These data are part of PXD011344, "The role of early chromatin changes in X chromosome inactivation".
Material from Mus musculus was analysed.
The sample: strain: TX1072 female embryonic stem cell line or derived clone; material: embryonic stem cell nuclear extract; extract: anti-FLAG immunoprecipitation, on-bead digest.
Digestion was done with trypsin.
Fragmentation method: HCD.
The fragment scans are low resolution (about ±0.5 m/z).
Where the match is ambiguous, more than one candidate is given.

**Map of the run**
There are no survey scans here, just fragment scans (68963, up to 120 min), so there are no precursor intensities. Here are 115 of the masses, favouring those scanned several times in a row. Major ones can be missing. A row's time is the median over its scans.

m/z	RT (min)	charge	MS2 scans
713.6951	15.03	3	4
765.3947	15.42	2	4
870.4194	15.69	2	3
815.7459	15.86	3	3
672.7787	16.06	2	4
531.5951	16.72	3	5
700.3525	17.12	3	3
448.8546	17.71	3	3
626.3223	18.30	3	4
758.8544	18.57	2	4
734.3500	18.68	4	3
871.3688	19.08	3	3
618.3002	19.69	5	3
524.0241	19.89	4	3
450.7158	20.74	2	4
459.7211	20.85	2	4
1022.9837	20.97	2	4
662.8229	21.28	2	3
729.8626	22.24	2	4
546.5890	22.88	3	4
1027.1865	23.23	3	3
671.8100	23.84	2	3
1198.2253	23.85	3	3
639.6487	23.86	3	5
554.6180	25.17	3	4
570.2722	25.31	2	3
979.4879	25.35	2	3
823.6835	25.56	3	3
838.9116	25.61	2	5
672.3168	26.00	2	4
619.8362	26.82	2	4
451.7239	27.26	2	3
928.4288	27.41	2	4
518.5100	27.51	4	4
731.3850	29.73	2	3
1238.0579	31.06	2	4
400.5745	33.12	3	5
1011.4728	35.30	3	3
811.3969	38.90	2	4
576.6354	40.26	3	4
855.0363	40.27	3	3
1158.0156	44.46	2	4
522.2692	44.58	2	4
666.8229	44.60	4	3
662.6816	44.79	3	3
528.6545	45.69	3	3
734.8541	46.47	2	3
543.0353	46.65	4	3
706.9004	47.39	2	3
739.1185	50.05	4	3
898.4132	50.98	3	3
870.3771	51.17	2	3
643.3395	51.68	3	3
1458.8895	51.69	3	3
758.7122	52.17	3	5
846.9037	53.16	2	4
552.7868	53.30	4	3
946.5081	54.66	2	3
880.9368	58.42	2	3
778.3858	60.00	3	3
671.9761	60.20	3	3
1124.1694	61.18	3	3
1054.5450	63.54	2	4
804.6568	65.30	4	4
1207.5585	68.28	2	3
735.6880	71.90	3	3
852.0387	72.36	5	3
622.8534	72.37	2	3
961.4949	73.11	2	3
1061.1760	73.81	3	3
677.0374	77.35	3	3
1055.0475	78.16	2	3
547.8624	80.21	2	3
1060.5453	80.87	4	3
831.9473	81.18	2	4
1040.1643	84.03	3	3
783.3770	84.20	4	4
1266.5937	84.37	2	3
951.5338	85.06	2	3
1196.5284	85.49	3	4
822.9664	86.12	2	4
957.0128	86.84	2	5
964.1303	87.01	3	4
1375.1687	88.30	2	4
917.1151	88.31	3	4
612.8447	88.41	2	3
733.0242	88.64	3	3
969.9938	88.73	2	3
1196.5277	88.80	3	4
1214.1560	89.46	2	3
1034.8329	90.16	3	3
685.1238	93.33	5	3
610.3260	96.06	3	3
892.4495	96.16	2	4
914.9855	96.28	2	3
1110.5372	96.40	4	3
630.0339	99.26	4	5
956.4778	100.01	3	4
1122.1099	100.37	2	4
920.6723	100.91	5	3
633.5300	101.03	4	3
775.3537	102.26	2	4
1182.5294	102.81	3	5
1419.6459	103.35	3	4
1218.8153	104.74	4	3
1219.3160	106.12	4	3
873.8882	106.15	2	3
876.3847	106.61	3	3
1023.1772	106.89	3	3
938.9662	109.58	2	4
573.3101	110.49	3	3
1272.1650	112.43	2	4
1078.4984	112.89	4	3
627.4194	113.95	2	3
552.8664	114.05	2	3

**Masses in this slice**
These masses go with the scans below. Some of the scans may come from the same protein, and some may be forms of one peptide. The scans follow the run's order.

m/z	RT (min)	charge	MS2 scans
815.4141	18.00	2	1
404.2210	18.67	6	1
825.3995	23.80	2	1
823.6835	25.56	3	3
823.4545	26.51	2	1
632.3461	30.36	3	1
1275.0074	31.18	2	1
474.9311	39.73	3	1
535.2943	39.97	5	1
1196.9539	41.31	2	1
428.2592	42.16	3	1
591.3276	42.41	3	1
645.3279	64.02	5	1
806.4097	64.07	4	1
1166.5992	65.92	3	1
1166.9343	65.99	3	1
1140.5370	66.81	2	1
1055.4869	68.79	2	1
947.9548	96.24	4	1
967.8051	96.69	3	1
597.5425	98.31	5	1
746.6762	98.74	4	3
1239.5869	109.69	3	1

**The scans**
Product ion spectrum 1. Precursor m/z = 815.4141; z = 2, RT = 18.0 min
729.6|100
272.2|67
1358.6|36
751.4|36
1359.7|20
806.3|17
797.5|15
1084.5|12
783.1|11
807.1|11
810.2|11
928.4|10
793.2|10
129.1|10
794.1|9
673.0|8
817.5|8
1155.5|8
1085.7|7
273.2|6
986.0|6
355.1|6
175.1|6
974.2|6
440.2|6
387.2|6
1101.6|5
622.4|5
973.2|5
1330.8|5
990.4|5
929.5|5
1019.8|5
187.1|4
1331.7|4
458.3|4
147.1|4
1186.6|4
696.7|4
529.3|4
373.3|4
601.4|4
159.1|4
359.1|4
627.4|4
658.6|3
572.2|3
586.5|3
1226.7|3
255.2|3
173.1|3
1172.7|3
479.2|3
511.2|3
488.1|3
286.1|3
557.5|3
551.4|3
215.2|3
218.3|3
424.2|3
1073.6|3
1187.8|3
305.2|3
Top hit: GDITAAGVTEASREPR
Chance of being right: 99%
Also possible: none close
Peak identities: y(14)²⁺ 729.6; y(2) 272.2; b(14) 1358.6; b(14)+i 1359.7; parent-H2O²⁺ 806.3; y(10)-NH3 1084.5; y(8)-NH3 928.4; y(13)²⁺ 673.0; y(11)-NH3 1155.5; y(10)-NH3+i 1085.7; y(1) 175.1; b(5)-H2O 440.2; b(4) 387.2; y(10) 1101.6; y(12)²⁺ 622.4; y(8)-NH3+i 929.5; b(5) 458.3; b(6) 529.3; a(4) 359.1; y(5)-NH3 627.4; y(12)-NH3 1226.7; y(2)-NH3 255.2; b(2) 173.1; y(11) 1172.7; b(6)-H2O 511.2; b(3) 286.1; y(10)²⁺ 551.4; b(12) 1073.6

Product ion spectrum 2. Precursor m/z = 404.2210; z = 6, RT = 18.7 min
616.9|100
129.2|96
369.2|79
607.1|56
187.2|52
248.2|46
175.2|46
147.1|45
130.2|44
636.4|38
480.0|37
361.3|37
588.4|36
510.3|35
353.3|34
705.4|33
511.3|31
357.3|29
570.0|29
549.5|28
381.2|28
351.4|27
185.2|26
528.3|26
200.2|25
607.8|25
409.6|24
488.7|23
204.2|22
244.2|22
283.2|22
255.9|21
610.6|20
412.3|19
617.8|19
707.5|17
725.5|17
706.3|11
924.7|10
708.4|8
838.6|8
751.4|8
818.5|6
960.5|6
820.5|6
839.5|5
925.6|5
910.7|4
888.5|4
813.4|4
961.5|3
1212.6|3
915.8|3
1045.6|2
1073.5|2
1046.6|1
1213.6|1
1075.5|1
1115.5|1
Top hit: SRHEHKGQHDPDRPIGVLLTK
Chance of being right: 99%
Also possible: none close
Peak identities: b(16)³⁺ 616.9; y(1)-H2O 129.2; b(10)²⁺ 607.1; y(2) 248.2; y(1) 147.1; y(3) 361.3; b(4) 510.3; a(3) 353.3; b(9)²⁺ or y(15)³⁺ 549.5; b(3) 381.2; b(2) 244.2; b(4)²⁺ 255.9; y(7)-H2O or b(19)³⁺ 725.5; b(16)²⁺ 924.7; b(8) 960.5; b(8)+i 961.5; b(10) 1212.6; b(10)+i 1213.6

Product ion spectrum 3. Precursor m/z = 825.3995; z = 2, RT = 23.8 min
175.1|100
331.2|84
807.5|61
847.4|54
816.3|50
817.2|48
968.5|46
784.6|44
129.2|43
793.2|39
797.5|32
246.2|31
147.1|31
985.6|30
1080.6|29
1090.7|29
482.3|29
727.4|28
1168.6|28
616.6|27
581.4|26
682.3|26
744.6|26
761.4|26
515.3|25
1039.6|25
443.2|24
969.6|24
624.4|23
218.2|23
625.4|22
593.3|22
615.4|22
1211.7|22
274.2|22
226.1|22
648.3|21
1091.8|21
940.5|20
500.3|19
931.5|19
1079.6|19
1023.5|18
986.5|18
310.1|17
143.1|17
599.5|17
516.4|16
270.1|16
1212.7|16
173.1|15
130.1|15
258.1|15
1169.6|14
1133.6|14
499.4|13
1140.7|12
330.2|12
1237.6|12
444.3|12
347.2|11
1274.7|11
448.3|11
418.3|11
Top hit: ALEQERLQAEC[Trioxidation]GVR
Chance of being right: 90%
Also possible: none close
Peak identities: y(1) 175.1; y(3) 331.2; parent-H2O²⁺ 816.3; b(8) 968.5; y(4) 482.3; b(6) 727.4; b(10) 1168.6; y(6) 682.3; b(9) 1039.6; b(8)+i 969.6; y(5)-H2O 593.3; y(2) 274.2; y(9) 1079.6; b(10)+i 1169.6

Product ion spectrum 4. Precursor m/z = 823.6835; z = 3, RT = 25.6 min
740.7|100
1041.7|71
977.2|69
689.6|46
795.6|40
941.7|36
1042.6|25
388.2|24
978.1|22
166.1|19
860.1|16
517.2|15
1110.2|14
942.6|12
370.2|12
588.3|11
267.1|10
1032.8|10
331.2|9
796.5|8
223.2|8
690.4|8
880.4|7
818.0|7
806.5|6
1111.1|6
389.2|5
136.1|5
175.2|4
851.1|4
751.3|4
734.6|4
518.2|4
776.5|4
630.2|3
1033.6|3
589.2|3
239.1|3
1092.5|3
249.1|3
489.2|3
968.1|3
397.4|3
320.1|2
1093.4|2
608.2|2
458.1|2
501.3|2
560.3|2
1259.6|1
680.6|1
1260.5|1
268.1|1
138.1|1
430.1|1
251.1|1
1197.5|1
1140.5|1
Top hit: SYHEAYEPDYGGGYSPSYDRR
Chance of being right: 99%
Also possible: none close
Peak identities: y(19)³⁺ 740.7; y(18)²⁺ 1041.7; y(17)²⁺ 977.2; y(12)²⁺ 689.6; y(14)²⁺ or b(14)²⁺ 795.6; y(16)²⁺ 941.7; b(3) 388.2; y(2)²⁺ 166.1; y(15)²⁺ 860.1; b(4) 517.2; y(19)²⁺ 1110.2; b(3)-H2O 370.2; b(5) 588.3; y(18)-H2O²⁺ or y(18)-NH3²⁺ 1032.8; y(2) 331.2; a(2) 223.2; parent-H2O³⁺ 818.0; b(3)+i 389.2; imm Y 136.1; y(1) 175.2; b(6) 751.3; b(4)+i 518.2; y(6)-NH3 776.5; b(5)+i 589.2; b(9) 1092.5; y(17)-H2O²⁺ 968.1; y(6)²⁺ 397.4; b(9)+i 1093.4; b(2) 251.1

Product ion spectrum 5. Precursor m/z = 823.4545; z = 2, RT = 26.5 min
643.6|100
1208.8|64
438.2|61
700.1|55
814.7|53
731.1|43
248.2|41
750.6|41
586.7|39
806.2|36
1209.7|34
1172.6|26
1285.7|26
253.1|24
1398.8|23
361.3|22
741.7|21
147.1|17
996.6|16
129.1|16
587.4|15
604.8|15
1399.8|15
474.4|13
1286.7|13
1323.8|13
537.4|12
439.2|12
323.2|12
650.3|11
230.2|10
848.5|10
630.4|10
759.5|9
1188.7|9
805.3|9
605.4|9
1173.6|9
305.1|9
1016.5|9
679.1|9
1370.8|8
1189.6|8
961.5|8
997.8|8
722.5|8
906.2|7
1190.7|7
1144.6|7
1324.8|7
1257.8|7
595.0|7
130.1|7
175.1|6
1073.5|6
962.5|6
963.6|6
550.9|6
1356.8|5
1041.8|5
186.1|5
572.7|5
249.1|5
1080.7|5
Compared with scan 2, the neutral mass is about 774.39 Da lighter. Shared peaks include that scan's y(1), y(2) and y(3). Moved by the same mass, divided by the ion's charge: scan 2's b(8) to 186.1 (b(2) here), b(10) to 438.2 (b(4) here), b(16)²⁺ to 537.4 (b(10)²⁺ here).
Top hit: GQHDPDRPIGVLLTK
Chance of being right: 99%
Also possible: none close
Peak identities: b(12)²⁺ 643.6; y(11) 1208.8; b(4) 438.2; b(13)²⁺ 700.1; parent-H2O²⁺ 814.7; y(13)²⁺ 731.1; y(2) 248.2; b(14)²⁺ 750.6; b(11)²⁺ 586.7; y(11)+i 1209.7; b(11) 1172.6; b(12) 1285.7; b(13) 1398.8; y(3) 361.3; y(1) 147.1; y(9) 996.6; y(1)-H2O 129.1; y(11)²⁺ 604.8; b(13)+i 1399.8; y(4) 474.4; b(12)+i 1286.7; y(12) 1323.8; b(10)²⁺ 537.4; b(4)+i 439.2; b(3) 323.2; b(6) 650.3; y(2)-H2O 230.2; y(6) 630.4; b(11)+i 1173.6; b(3)-H2O 305.1; b(9) 1016.5; a(13) 1370.8; y(9)+i 997.8; a(11) 1144.6; y(12)+i 1324.8; a(12) 1257.8; b(10) 1073.5; b(2) 186.1

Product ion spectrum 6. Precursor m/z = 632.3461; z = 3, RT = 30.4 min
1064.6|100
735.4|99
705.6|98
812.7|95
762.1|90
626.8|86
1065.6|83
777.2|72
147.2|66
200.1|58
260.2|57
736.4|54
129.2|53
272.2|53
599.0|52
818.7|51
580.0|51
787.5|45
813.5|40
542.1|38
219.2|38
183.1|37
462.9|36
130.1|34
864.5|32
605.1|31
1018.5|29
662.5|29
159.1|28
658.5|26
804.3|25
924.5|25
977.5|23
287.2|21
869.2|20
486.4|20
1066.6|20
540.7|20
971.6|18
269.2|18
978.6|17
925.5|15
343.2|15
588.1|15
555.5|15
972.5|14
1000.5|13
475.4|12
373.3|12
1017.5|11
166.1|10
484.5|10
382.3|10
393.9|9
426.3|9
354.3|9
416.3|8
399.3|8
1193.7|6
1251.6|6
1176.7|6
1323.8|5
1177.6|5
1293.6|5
Top hit: TGLATKDGNLHEGDIILK
Chance of being right: 99%
Also possible: none close
Peak identities: b(14)²⁺ 705.6; y(15)²⁺ 812.7; b(15)²⁺ 762.1; parent-H2O³⁺ 626.8; y(14)²⁺ 777.2; y(1) 147.2; y(2) 260.2; y(1)-H2O 129.2; b(3) 272.2; y(17)³⁺ 599.0; b(16)²⁺ 818.7; y(16)³⁺ 580.0; y(7) 787.5; y(15)³⁺ 542.1; y(8)²⁺ 462.9; y(11)²⁺ 605.1; y(12)²⁺ 662.5; b(2) 159.1; y(6) 658.5; y(8) 924.5; y(16)²⁺ 869.2; y(4) or b(10)²⁺ 486.4; b(10) 971.6; y(8)+i 925.5; b(4) 343.2; b(10)+i 972.5; y(3) 373.3; b(5)-H2O 426.3; a(5) 416.3; y(12) 1323.8

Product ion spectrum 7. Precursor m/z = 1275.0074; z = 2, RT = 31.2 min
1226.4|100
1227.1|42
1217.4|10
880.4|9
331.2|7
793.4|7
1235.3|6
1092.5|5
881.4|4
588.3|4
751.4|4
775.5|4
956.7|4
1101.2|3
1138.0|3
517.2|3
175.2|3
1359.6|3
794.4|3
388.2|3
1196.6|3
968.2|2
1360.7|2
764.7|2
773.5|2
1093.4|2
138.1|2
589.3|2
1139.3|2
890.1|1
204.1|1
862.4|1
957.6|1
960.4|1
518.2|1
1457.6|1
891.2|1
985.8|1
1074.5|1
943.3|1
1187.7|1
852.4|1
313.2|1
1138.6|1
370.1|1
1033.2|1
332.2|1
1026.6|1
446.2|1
Compared with scan 4, this peptide measures about 79.97 Da heavier. Shared peaks include scan 4's b(3), b(4), b(5), b(6), b(9), y(1) and y(2).
Top hit: SYHEAYEPDYGGGYS[Phospho]PSYDRR
Chance of being right: 90%
Also possible: SYHEAYEPDYGGGYSPS[Phospho]YDRR [10%]
Peak identities, assuming the first: parent-H3PO4²⁺ 1226.4; b(7) 880.4; y(2) 331.2; y(6) 793.4; b(9) 1092.5; b(7)+i 881.4; b(5) 588.3; b(6) 751.4; y(6)-H2O 775.5; b(4) 517.2; y(1) 175.2; y(12)-H3PO4 1359.6; y(6)+i 794.4; b(3) 388.2; y(11)-H3PO4 1196.6; y(17)-H3PO4²⁺ 968.2; y(12)-H3PO4+i 1360.7; b(9)+i 1093.4; b(5)+i 589.3; y(7) 960.4; b(4)+i 518.2; y(3) 446.2

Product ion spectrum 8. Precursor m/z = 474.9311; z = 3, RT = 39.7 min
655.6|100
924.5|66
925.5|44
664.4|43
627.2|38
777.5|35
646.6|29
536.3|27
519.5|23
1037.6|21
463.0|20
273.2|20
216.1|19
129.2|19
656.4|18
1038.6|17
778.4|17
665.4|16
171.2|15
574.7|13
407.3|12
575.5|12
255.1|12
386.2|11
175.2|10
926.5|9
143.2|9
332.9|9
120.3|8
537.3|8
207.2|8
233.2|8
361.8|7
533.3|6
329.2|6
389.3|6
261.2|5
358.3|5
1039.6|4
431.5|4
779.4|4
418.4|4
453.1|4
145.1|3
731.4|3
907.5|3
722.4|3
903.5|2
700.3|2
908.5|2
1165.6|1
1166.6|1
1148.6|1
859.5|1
Top hit: LGSQIFIKEMTR
Chance of being right: 99%
Also possible: none close
Peak identities: y(11)²⁺ 655.6; y(7) 924.5; y(7)+i 925.5; y(5) 664.4; y(10)²⁺ 627.2; y(6) 777.5; y(4) 536.3; y(8)²⁺ 519.5; y(8) 1037.6; y(7)²⁺ 463.0; y(8)+i 1038.6; y(6)+i 778.4; y(5)+i 665.4; b(2) 171.2; y(3) 407.3; b(4) 386.2; y(1) 175.2; a(2) 143.2; y(5)²⁺ 332.9; imm F 120.3; y(4)+i 537.3; a(4) 358.3; y(10)³⁺ 418.4; y(7)-NH3 907.5; y(7)-NH3+i 908.5; y(9) 1165.6; y(9)+i 1166.6

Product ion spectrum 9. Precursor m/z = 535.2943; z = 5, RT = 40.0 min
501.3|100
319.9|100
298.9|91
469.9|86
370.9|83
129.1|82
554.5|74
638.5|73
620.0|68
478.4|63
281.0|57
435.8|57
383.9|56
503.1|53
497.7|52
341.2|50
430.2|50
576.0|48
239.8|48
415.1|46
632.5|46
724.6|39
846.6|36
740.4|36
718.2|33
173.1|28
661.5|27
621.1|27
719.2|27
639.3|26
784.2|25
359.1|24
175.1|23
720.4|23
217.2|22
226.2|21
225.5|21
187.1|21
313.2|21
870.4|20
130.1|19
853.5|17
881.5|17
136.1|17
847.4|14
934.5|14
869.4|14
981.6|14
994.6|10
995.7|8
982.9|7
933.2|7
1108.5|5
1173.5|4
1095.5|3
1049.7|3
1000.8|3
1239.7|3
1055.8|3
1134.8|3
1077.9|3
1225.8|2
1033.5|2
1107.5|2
Top hit: RIAHFDLKPENIMLLDKHAASPR
Chance of being right: 99%
Also possible: none close
Peak identities: y(5) 501.3; y(6)²⁺ 319.9; b(6)²⁺ 370.9; a(1) 129.1; y(10)²⁺ 554.5; y(6) 638.5; y(11)²⁺ 620.0; b(4) 478.4; y(7)²⁺ 383.9; b(3) 341.2; y(4) 430.2; b(4)²⁺ 239.8; y(15)²⁺ 846.6; b(6) 740.4; b(12)²⁺ 718.2; b(11)²⁺ 661.5; y(6)+i 639.3; y(3) 359.1; y(1) 175.1; b(5)²⁺ or a(3) 313.2; b(7) 853.5; y(8) 881.5; b(8) 981.6; y(9) 994.6; y(9)+i 995.7

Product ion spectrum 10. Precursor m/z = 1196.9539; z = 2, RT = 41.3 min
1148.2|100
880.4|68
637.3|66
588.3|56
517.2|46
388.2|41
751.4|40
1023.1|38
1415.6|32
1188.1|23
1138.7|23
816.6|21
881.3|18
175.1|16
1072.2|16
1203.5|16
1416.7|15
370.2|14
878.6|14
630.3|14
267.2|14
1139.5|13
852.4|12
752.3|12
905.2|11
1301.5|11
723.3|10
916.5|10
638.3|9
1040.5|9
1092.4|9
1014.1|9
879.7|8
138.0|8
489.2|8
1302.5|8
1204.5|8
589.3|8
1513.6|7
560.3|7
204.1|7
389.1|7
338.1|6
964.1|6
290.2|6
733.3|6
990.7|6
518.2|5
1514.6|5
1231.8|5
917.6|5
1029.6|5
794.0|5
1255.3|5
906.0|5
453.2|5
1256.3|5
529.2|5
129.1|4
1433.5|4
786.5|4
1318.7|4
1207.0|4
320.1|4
Compared with scan 7, the neutral mass is about 156.11 Da lighter. The peaks in common include scan 7's b(3), b(4), b(5), b(6), b(7), b(9) and y(1). Shifted by that mass: scan 7's y(3) to 290.2 (y(2) here), y(6) to 637.3 (y(5) here).
Top hit: SYHEAYEPDYGGGYS[Phospho]PSYDR
Chance of being right: 98%
Also possible: none close
Peak identities: parent-H3PO4²⁺ 1148.2; b(7) 880.4; y(5) 637.3; b(5) 588.3; b(4) 517.2; b(3) 388.2; b(6) 751.4; y(18)-H3PO4²⁺ 1023.1; y(13)-H3PO4 1415.6; parent-H2O²⁺ 1188.1; b(7)+i 881.3; y(1) 175.1; y(18)²⁺ 1072.2; y(11)-H3PO4 1203.5; y(13)-H3PO4+i 1416.7; b(3)-H2O 370.2; b(16)-H3PO4²⁺ 878.6; a(7) 852.4; b(6)+i 752.3; y(11) 1301.5; a(6) 723.3; y(5)+i 638.3; y(10)-H3PO4 1040.5; b(9) 1092.4; a(4) 489.2; y(11)+i 1302.5; y(11)-H3PO4+i 1204.5; b(5)+i 589.3; y(13) 1513.6; a(5) 560.3; b(3)+i 389.1; y(2) 290.2; b(6)-H2O 733.3; b(4)+i 518.2; y(13)+i 1514.6; y(3) 453.2; y(12)-H3PO4 1318.7

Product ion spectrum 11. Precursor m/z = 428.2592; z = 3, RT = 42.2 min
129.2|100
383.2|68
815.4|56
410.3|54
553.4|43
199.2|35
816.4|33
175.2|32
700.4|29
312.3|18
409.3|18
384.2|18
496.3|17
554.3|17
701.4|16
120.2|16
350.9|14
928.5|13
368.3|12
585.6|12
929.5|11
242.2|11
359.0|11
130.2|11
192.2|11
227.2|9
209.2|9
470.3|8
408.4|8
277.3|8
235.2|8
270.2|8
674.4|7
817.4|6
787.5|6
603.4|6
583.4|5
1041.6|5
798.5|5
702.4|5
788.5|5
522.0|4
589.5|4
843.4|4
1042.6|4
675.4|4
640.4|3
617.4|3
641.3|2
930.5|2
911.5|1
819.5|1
Top hit: IKLIDFGIAHR
Chance of being right: 99%
Also possible: none close
Peak identities: y(3) 383.2; y(7) 815.4; y(5) 553.4; y(7)+i 816.4; y(1) 175.2; y(6) 700.4; y(2) 312.3; y(3)+i 384.2; y(4) 496.3; y(5)+i 554.3; y(6)+i 701.4; imm F 120.2; y(6)²⁺ 350.9; y(8) 928.5; y(10)²⁺ 585.6; b(2) 242.2; y(3)²⁺ 192.2; y(7)²⁺ 408.4; y(5)²⁺ 277.3; b(7) 787.5; b(5) 583.4; y(9) 1041.6; y(7)-NH3 798.5; y(9)+i 1042.6

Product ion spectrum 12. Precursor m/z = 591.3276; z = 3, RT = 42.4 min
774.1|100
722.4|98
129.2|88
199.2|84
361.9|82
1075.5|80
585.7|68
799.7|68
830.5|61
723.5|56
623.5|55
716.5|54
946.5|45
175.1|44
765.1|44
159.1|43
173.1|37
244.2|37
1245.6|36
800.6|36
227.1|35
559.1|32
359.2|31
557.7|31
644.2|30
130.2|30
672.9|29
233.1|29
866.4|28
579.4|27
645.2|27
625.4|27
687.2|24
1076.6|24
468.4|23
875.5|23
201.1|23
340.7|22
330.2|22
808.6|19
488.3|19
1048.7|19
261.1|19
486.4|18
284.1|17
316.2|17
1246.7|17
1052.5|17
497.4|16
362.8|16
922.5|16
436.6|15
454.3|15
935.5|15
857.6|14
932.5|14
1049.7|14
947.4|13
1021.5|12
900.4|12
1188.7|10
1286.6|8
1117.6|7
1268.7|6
Top hit: GVSREEIEREVSILR
Chance of being right: 99%
Also possible: none close
Peak identities: a(2) 129.2; parent-H2O³⁺ 585.7; b(14)²⁺ 799.7; y(6) 716.5; y(1) 175.1; y(12)²⁺ 765.1; b(3) 244.2; y(9)²⁺ 557.7; y(11)²⁺ 687.2; y(3)²⁺ or b(4)²⁺ 201.1; y(13)²⁺ 808.6; y(4) 488.3; b(8) 900.4

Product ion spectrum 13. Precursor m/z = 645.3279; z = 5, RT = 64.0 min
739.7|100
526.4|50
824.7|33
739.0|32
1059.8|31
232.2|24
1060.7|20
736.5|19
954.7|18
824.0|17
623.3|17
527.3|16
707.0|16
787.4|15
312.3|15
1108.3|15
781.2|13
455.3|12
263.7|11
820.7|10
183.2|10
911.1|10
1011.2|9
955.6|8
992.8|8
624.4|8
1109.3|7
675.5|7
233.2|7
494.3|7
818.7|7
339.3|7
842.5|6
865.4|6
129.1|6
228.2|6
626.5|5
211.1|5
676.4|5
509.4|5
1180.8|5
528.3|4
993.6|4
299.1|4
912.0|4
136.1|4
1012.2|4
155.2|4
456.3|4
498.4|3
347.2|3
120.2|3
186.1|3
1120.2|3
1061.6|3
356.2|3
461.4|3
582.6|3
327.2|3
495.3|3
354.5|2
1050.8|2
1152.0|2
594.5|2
Top hit: KVQVAPLQGSPPLSHDDRGFEVIEEFDGR
Chance of being right: 99%
Also possible: none close
Peak identities: b(5) 526.4; b(23)³⁺ 824.7; y(19)³⁺ 739.0; y(18)²⁺ 1059.8; y(2) 232.2; b(7) 736.5; y(16)²⁺ or b(18)-H2O²⁺ 954.7; y(5) 623.3; b(5)+i 527.3; y(18)³⁺ 707.0; y(21)³⁺ 787.4; b(6)²⁺ or y(5)²⁺ 312.3; y(19)²⁺ 1108.3; b(4) 455.3; b(5)²⁺ 263.7; y(15)²⁺ 911.1; y(17)²⁺ 1011.2; y(5)+i 624.4; y(4) 494.3; b(3)-NH3 339.3; y(14)²⁺ 842.5; y(7) 865.4; b(2) 228.2; b(2)-NH3 211.1; b(5)-NH3 509.4; b(4)+i 456.3; y(3) 347.2; imm F 120.2; b(3) 356.2; b(9)²⁺ 461.4; y(4)+i 495.3

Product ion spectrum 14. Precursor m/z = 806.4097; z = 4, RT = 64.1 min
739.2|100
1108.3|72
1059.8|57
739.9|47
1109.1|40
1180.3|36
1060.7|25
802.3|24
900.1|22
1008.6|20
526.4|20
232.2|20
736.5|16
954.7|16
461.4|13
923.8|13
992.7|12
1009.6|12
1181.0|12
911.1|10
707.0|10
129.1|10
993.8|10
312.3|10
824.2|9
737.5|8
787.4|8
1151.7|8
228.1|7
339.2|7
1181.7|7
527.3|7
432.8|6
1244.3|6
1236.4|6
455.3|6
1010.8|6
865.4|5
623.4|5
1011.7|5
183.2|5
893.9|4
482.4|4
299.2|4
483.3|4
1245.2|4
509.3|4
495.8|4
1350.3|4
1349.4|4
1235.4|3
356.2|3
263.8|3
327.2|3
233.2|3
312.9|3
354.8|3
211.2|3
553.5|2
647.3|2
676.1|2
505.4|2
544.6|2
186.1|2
Same neutral mass as scan 13, at another charge and at about the same time. The peaks in common include scan 13's y(2), y(7), y(15)²⁺, y(18)²⁺, y(18)³⁺, y(19)²⁺, y(19)³⁺ and y(21)³⁺.
Top hit: KVQVAPLQGSPPLSHDDRGFEVIEEFDGR
Chance of being right: 99%
Also possible: none close
Peak identities: y(19)³⁺ 739.2; y(19)²⁺ 1108.3; y(18)²⁺ 1059.8; y(21)²⁺ 1180.3; parent-H2O⁴⁺ 802.3; y(24)³⁺ 900.1; b(10) 1008.6; b(5) 526.4; y(2) 232.2; b(7) 736.5; y(16)²⁺ or b(18)-H2O²⁺ 954.7; b(9)²⁺ 461.4; y(25)³⁺ 923.8; b(10)+i 1009.6; y(15)²⁺ 911.1; y(18)³⁺ 707.0; b(6)²⁺ or y(5)²⁺ 312.3; b(7)+i 737.5; y(21)³⁺ 787.4; y(20)²⁺ 1151.7; b(2) 228.1; b(3)-NH3 339.2; b(5)+i 527.3; b(8)²⁺ 432.8; y(22)²⁺ 1244.3; b(23)²⁺ 1236.4; b(4) 455.3; y(7) 865.4; b(5)-NH3 509.3; y(24)²⁺ 1349.4; b(3) 356.2; b(5)²⁺ 263.8; b(2)-NH3 211.2; b(11)²⁺ 553.5

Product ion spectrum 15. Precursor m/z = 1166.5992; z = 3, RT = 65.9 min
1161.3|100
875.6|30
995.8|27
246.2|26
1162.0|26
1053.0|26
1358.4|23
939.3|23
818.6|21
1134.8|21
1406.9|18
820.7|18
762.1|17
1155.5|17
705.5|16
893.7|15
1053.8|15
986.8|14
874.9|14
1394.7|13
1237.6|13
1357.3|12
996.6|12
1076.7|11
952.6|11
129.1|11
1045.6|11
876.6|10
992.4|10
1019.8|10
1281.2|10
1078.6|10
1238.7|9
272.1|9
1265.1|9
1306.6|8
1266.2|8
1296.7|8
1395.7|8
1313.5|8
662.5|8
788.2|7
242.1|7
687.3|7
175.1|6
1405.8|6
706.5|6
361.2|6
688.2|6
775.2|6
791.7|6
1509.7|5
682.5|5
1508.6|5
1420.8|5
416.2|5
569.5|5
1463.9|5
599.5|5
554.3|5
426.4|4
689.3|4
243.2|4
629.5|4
Relative to scan 6, this peptide measures about 1602.76 Da heavier. Shared peaks include scan 6's b(3), b(14)²⁺, b(15)²⁺ and b(16)²⁺. Shifted by that mass, divided by the ion's charge: scan 6's y(12)²⁺ to 1463.9 (y(27)²⁺ here).
Top hit: TGLATKDGNLHEGDIILKINGTVTENMSLTDAR
Chance of being right: 99%
Also possible: none close
Peak identities: b(19)²⁺ 995.8; y(2) 246.2; b(20)²⁺ or y(29)³⁺ 1053.0; b(18)²⁺ 939.3; b(16)²⁺ 818.6; b(15)²⁺ 762.1; b(14)²⁺ 705.5; b(19)-H2O²⁺ 986.8; b(17)²⁺ or y(24)-H2O³⁺ 874.9; y(13) 1394.7; b(12) 1237.6; y(19)²⁺ 1045.6; b(12)+i 1238.7; b(3) 272.1; y(13)+i 1395.7; y(6) 662.5; b(7) 687.3; y(1) 175.1; y(3) 361.2; b(29)-H2O²⁺ 1509.7; y(14) 1508.6; a(5) 416.2; y(10)²⁺ 569.5; y(27)²⁺ 1463.9; b(6)-H2O 554.3; b(5)-H2O 426.4

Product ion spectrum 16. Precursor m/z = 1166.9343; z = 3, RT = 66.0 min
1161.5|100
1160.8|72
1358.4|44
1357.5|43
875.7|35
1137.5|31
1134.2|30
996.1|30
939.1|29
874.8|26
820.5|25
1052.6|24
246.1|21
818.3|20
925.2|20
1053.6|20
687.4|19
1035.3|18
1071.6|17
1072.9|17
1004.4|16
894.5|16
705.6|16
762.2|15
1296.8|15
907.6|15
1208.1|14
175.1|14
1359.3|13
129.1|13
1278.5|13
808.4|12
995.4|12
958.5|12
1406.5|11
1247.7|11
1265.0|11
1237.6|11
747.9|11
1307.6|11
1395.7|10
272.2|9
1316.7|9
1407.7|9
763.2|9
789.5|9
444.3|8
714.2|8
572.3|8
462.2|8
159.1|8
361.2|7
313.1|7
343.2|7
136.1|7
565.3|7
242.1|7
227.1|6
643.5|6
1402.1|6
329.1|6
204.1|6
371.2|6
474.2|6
Top hit: TGLATKDGNLHEGDIILKINGTVTENMSLTDAR at M+1
Chance of being right: 35%
Also possible: TGLATKDGNLHEGDIILKIN[Deamidated]GTVTENMSLTDAR [20%]
Peak identities, assuming the first: parent-H2O³⁺ 1160.8; y(16)²⁺ 875.7; y(10) 1137.5; b(18)²⁺ 939.1; b(20)²⁺ or y(29)³⁺ 1052.6; y(2) 246.1; b(16)²⁺ 818.3; b(7) 687.4; b(14)²⁺ 705.6; b(15)²⁺ 762.2; y(8) 907.6; y(1) 175.1; b(19)²⁺ 995.4; y(26)²⁺ 1406.5; b(12) 1237.6; b(3) 272.2; b(5) 444.3; b(6) 572.3; y(4) 462.2; b(2) 159.1; y(3) 361.2

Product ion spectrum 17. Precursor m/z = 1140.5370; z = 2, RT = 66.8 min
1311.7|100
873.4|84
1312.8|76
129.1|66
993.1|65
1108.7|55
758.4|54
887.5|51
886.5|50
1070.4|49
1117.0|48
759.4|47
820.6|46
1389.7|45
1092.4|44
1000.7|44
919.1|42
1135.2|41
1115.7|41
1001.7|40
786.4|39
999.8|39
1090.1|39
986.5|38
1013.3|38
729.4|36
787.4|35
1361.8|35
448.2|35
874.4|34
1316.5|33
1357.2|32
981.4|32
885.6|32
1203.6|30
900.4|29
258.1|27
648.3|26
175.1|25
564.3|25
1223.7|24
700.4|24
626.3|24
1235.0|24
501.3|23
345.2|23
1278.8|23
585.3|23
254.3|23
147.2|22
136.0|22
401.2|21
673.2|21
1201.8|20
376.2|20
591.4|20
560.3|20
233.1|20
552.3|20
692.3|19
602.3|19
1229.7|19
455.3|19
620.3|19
Top hit: MTSQEAACFPDIISGPQQTQK
Chance of being right: 99%
Also possible: none close
Peak identities: y(12) 1311.7; y(8) 873.4; y(12)+i 1312.8; y(1)-H2O 129.1; y(7) 786.4; y(9) 986.5; y(6) 729.4; b(4) 448.2; y(8)+i 874.4; y(18)²⁺ 981.4; y(2)-NH3 258.1; b(6) 648.3; y(1) 147.2; y(3) 376.2; b(5)-NH3 560.3; b(2) 233.1; a(6) 620.3

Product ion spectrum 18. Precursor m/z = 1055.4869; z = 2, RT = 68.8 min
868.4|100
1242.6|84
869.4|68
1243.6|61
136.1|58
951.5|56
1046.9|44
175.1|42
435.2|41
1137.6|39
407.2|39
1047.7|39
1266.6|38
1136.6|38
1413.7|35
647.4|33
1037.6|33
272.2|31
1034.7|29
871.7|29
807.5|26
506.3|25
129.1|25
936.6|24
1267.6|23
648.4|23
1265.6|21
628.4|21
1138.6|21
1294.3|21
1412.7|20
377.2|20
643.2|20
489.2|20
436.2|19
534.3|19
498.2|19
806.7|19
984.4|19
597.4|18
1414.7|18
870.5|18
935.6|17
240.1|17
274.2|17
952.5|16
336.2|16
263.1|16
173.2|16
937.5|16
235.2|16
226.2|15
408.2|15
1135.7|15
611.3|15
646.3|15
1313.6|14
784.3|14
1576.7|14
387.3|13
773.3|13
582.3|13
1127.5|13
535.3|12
Top hit: [Gln->pyro-Glu]-QQEEVFRNLDAQYEMAR
Chance of being right: 99%
Also possible: none close
Peak identities: y(7) 868.4; b(10) 1242.6; y(7)+i 869.4; b(10)+i 1243.6; imm Y 136.1; parent-H2O²⁺ 1046.9; y(1) 175.1; y(14)²⁺ 871.7; y(4) 506.3; y(3) 377.2; y(4)-NH3 489.2; b(4) 498.2; b(5) 597.4; b(2) 240.1; b(11) 1313.6; b(9) 1127.5

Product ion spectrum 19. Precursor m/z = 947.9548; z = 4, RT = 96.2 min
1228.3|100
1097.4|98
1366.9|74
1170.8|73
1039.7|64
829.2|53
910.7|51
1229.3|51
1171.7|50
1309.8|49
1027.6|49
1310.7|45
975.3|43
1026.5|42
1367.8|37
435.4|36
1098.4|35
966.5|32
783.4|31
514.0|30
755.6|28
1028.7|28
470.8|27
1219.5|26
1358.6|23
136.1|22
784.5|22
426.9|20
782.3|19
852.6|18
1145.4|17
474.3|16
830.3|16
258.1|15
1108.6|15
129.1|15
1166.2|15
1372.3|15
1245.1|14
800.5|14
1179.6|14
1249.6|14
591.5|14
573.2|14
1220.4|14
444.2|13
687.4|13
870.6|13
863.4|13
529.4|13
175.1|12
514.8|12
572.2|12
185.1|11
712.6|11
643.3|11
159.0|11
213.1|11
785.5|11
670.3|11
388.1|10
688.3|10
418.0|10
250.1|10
Top hit: QETLTNISAVNYDFDEEYFSSTSELAKDFIRR
Chance of being right: 99%
Also possible: none close
Peak identities: y(20)²⁺ 1228.3; y(18)²⁺ 1097.4; y(22)²⁺ 1366.9; y(19)²⁺ 1170.8; y(17)²⁺ 1039.7; y(14)²⁺ 829.2; y(15)²⁺ 910.7; y(21)²⁺ 1309.8; y(16)²⁺ 975.3; b(7)-NH3 783.4; y(13)²⁺ 755.6; imm Y 136.1; b(7)-H2O 782.3; b(2) 258.1; b(7) 800.5; y(4) 591.5; b(5) 573.2; y(3) or a(4) 444.2; b(6) 687.4; b(10)²⁺ 529.4; y(1) 175.1; b(6)-NH3 670.3; y(6)²⁺ 418.0

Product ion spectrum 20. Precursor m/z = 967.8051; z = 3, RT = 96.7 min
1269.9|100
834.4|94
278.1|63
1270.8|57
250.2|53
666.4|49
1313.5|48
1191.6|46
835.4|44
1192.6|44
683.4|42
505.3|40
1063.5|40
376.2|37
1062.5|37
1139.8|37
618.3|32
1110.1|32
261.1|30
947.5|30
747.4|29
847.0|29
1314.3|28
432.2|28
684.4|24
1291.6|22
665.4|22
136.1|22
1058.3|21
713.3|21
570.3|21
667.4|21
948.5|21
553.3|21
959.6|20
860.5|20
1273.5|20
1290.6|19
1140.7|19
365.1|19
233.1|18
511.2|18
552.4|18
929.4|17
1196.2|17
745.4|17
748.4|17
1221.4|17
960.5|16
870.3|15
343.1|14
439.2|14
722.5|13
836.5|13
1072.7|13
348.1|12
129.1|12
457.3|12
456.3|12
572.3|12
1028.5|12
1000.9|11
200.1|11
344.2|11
Top hit: QTLINIPALNDSDSEVEDISEIESNR
Chance of being right: 99%
Also possible: none close
Peak identities: y(7) 834.4; b(6)-NH3 666.4; y(10) 1191.6; y(7)+i 835.4; b(6) 683.4; y(4) 505.3; y(3) 376.2; y(9) 1062.5; y(5) 618.3; y(20)²⁺ 1110.1; y(8) 947.5; y(6) 747.4; b(16)-H2O²⁺ 847.0; b(6)+i 684.4; b(6)-H2O 665.4; b(5) 570.3; b(6)-NH3+i 667.4; y(8)+i 948.5; b(5)-NH3 553.3; y(11) 1290.6; b(5)-H2O 552.4; y(8)-H2O 929.4; y(6)+i 748.4; b(3) 343.1; b(4)-NH3 439.2; b(4) 456.3

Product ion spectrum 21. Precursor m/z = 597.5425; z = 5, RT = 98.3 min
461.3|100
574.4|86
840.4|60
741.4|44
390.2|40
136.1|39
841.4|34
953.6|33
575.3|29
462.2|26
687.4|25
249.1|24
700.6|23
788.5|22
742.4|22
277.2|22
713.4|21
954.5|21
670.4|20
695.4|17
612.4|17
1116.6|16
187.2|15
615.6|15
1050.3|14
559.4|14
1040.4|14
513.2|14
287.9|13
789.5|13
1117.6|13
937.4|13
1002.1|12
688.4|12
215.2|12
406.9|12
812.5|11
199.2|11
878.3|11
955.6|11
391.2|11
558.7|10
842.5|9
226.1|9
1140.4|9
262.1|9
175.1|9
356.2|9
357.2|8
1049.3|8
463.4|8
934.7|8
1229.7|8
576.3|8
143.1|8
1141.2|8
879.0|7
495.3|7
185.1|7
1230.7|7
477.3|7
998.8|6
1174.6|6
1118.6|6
Top hit: GLVREDAVLYLLEIPKGETVTILAQSR
Chance of being right: 99%
Also possible: none close
Peak identities: y(4) 461.3; y(5) 574.4; b(8) 840.4; b(7) 741.4; y(3) 390.2; imm Y 136.1; b(8)+i 841.4; b(9) 953.6; y(5)+i 575.3; y(4)+i 462.2; y(6) 687.4; y(13)²⁺ 700.6; y(7) 788.5; b(7)+i 742.4; a(7) 713.4; b(9)+i 954.5; b(6) 670.4; b(10) 1116.6; b(11)²⁺ 615.6; y(5)²⁺ 287.9; y(7)+i 789.5; y(10) 1117.6; b(26)³⁺ 937.4; y(6)+i 688.4; a(8) or y(15)-H2O²⁺ 812.5; y(16)²⁺ 878.3; y(3)+i 391.2; y(2) 262.1; y(1) 175.1; b(19)²⁺ 1049.3; y(17)²⁺ 934.7; b(11) 1229.7; a(2) 143.1; y(9)²⁺ 495.3; b(11)+i 1230.7; b(9)²⁺ 477.3; b(18)²⁺ 998.8; y(11) 1174.6; y(10)+i 1118.6

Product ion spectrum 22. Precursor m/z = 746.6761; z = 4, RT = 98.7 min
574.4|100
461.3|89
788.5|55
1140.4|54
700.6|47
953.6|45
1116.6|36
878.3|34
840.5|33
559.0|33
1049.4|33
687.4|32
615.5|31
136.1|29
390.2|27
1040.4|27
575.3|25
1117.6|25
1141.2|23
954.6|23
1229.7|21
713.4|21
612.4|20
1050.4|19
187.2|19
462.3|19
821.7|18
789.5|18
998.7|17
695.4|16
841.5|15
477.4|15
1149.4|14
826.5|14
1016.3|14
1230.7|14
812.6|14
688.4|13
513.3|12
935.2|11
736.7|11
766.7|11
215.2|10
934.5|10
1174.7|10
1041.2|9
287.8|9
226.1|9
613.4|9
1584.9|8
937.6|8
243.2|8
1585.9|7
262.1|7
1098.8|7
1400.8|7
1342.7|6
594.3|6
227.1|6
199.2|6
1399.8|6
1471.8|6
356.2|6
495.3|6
The same neutral mass as scan 21, at another charge and at about the same time. Shared peaks include scan 21's y(5), y(5)²⁺, y(6), y(7), y(10), y(11), y(13)²⁺ and y(16)²⁺.
Top hit: GLVREDAVLYLLEIPKGETVTILAQSR
Chance of being right: 99%
Also possible: none close
Peak identities: y(5) 574.4; y(4) 461.3; y(7) 788.5; b(21)-H2O²⁺ 1140.4; y(13)²⁺ 700.6; b(9) 953.6; b(10) 1116.6; y(16)²⁺ 878.3; b(8) 840.5; b(10)²⁺ 559.0; b(19)²⁺ 1049.4; y(6) 687.4; b(11)²⁺ 615.5; imm Y 136.1; y(3) 390.2; y(5)+i 575.3; y(10) 1117.6; b(9)+i 954.6; b(11) 1229.7; a(7) 713.4; y(4)+i 462.3; y(15)²⁺ 821.7; y(7)+i 789.5; b(18)²⁺ 998.7; b(9)²⁺ 477.4; b(21)²⁺ 1149.4; y(18)²⁺ 1016.3; b(11)+i 1230.7; y(15)-H2O²⁺ 812.6; y(6)+i 688.4; b(13)²⁺ 736.7; y(17)²⁺ or b(17)²⁺ 934.5; y(11) 1174.7; y(5)²⁺ 287.8; b(14) 1584.9; b(26)³⁺ 937.6; b(14)+i 1585.9; y(2) 262.1; b(20)²⁺ 1098.8; y(13)+i 1400.8; b(12) 1342.7; y(13) 1399.8; b(13) 1471.8

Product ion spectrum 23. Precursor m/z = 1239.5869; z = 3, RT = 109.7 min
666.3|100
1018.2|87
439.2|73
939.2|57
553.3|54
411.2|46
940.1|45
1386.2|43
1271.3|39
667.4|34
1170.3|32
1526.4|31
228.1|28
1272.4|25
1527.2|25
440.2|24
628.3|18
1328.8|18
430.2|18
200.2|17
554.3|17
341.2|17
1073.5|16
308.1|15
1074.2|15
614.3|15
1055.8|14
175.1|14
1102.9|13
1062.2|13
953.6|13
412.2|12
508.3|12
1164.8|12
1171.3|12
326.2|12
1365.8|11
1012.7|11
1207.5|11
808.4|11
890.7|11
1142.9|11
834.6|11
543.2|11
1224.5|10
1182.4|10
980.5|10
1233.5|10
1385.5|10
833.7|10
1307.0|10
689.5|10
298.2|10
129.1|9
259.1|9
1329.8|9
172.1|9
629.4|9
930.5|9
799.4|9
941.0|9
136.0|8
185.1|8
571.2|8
Top hit: [Gln->pyro-Glu]-QTLINIPALNDSDSEVEDISEIESNRSFSPEER
Chance of being right: 90%
Also possible: none close
Peak identities: b(6) 666.3; y(27)³⁺ 1018.2; b(4) 439.2; b(5) 553.3; a(4) 411.2; y(22)²⁺ 1271.3; b(6)+i 667.4; y(20)²⁺ 1170.3; y(27)²⁺ 1526.4; b(4)+i 440.2; y(23)²⁺ 1328.8; b(5)+i 554.3; b(3)-H2O 308.1; y(28)³⁺ 1055.8; y(1) 175.1; y(18)²⁺ 1062.2; b(3) 326.2; y(17)²⁺ 1012.7; y(15)²⁺ 890.7; b(8) 834.6; y(24)²⁺ 1385.5; a(3) 298.2; b(9)-NH3 930.5; a(2) 185.1

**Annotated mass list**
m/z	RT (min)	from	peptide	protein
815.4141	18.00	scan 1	GDITAAGVTEASREPR	Tjp2
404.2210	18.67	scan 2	SRHEHKGQHDPDRPIGVLLTK	Tjp2
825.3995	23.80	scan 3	ALEQERLQAEC[Trioxidation]GVR	Dapk3
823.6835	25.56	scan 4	SYHEAYEPDYGGGYSPSYDRR	Tjp2
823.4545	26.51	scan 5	GQHDPDRPIGVLLTK	Tjp2
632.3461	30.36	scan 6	TGLATKDGNLHEGDIILK	Tjp2
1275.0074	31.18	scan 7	SYHEAYEPDYGGGYS[Phospho]PSYDRR (site uncertain)	Tjp2
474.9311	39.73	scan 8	LGSQIFIKEMTR	Tjp2
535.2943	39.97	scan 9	RIAHFDLKPENIMLLDKHAASPR	Dapk3
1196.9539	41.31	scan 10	SYHEAYEPDYGGGYS[Phospho]PSYDR	Tjp2
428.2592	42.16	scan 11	IKLIDFGIAHR	Dapk3
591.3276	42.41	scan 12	GVSREEIEREVSILR	Dapk3
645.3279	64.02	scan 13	KVQVAPLQGSPPLSHDDRGFEVIEEFDGR	Tjp2
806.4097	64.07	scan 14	KVQVAPLQGSPPLSHDDRGFEVIEEFDGR	Tjp2
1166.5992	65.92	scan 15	TGLATKDGNLHEGDIILKINGTVTENMSLTDAR	Tjp2
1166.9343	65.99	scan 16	TGLATKDGNLHEGDIILKINGTVTENMSLTDAR at M+1 (only a guess)	Tjp2, if the peptide is right
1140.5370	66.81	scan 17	MTSQEAACFPDIISGPQQTQK	Kdm1a
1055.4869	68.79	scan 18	[Gln->pyro-Glu]-QQEEVFRNLDAQYEMAR	Rsrc2
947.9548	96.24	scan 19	QETLTNISAVNYDFDEEYFSSTSELAKDFIRR	Dapk3
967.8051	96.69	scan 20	QTLINIPALNDSDSEVEDISEIESNR	Tjp2
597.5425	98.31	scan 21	GLVREDAVLYLLEIPKGETVTILAQSR	Tjp2
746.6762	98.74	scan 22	GLVREDAVLYLLEIPKGETVTILAQSR	Tjp2
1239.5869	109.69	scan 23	[Gln->pyro-Glu]-QTLINIPALNDSDSEVEDISEIESNRSFSPEER	Tjp2

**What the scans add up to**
- Scans 1, 2, 4, 5, 6, 7, 8, 10, 13, 14, 15, 20, 21, 22 and 23: 12 peptides of Tight junction protein 2 (Tjp2, Q9Z0U1). These scans cover residues 98-126, 225-245, 272-292, 303-347, 367-399, 443-458 and 545-571 of its 1167 residues. Scan 16 may belong here too.
- Scans 3, 9, 11, 12 and 19: 5 peptides of Death-associated protein kinase 3 (Dapk3, O54784). These scans cover residues 55-69, 134-167, 223-254 and 435-448 of its 448 residues.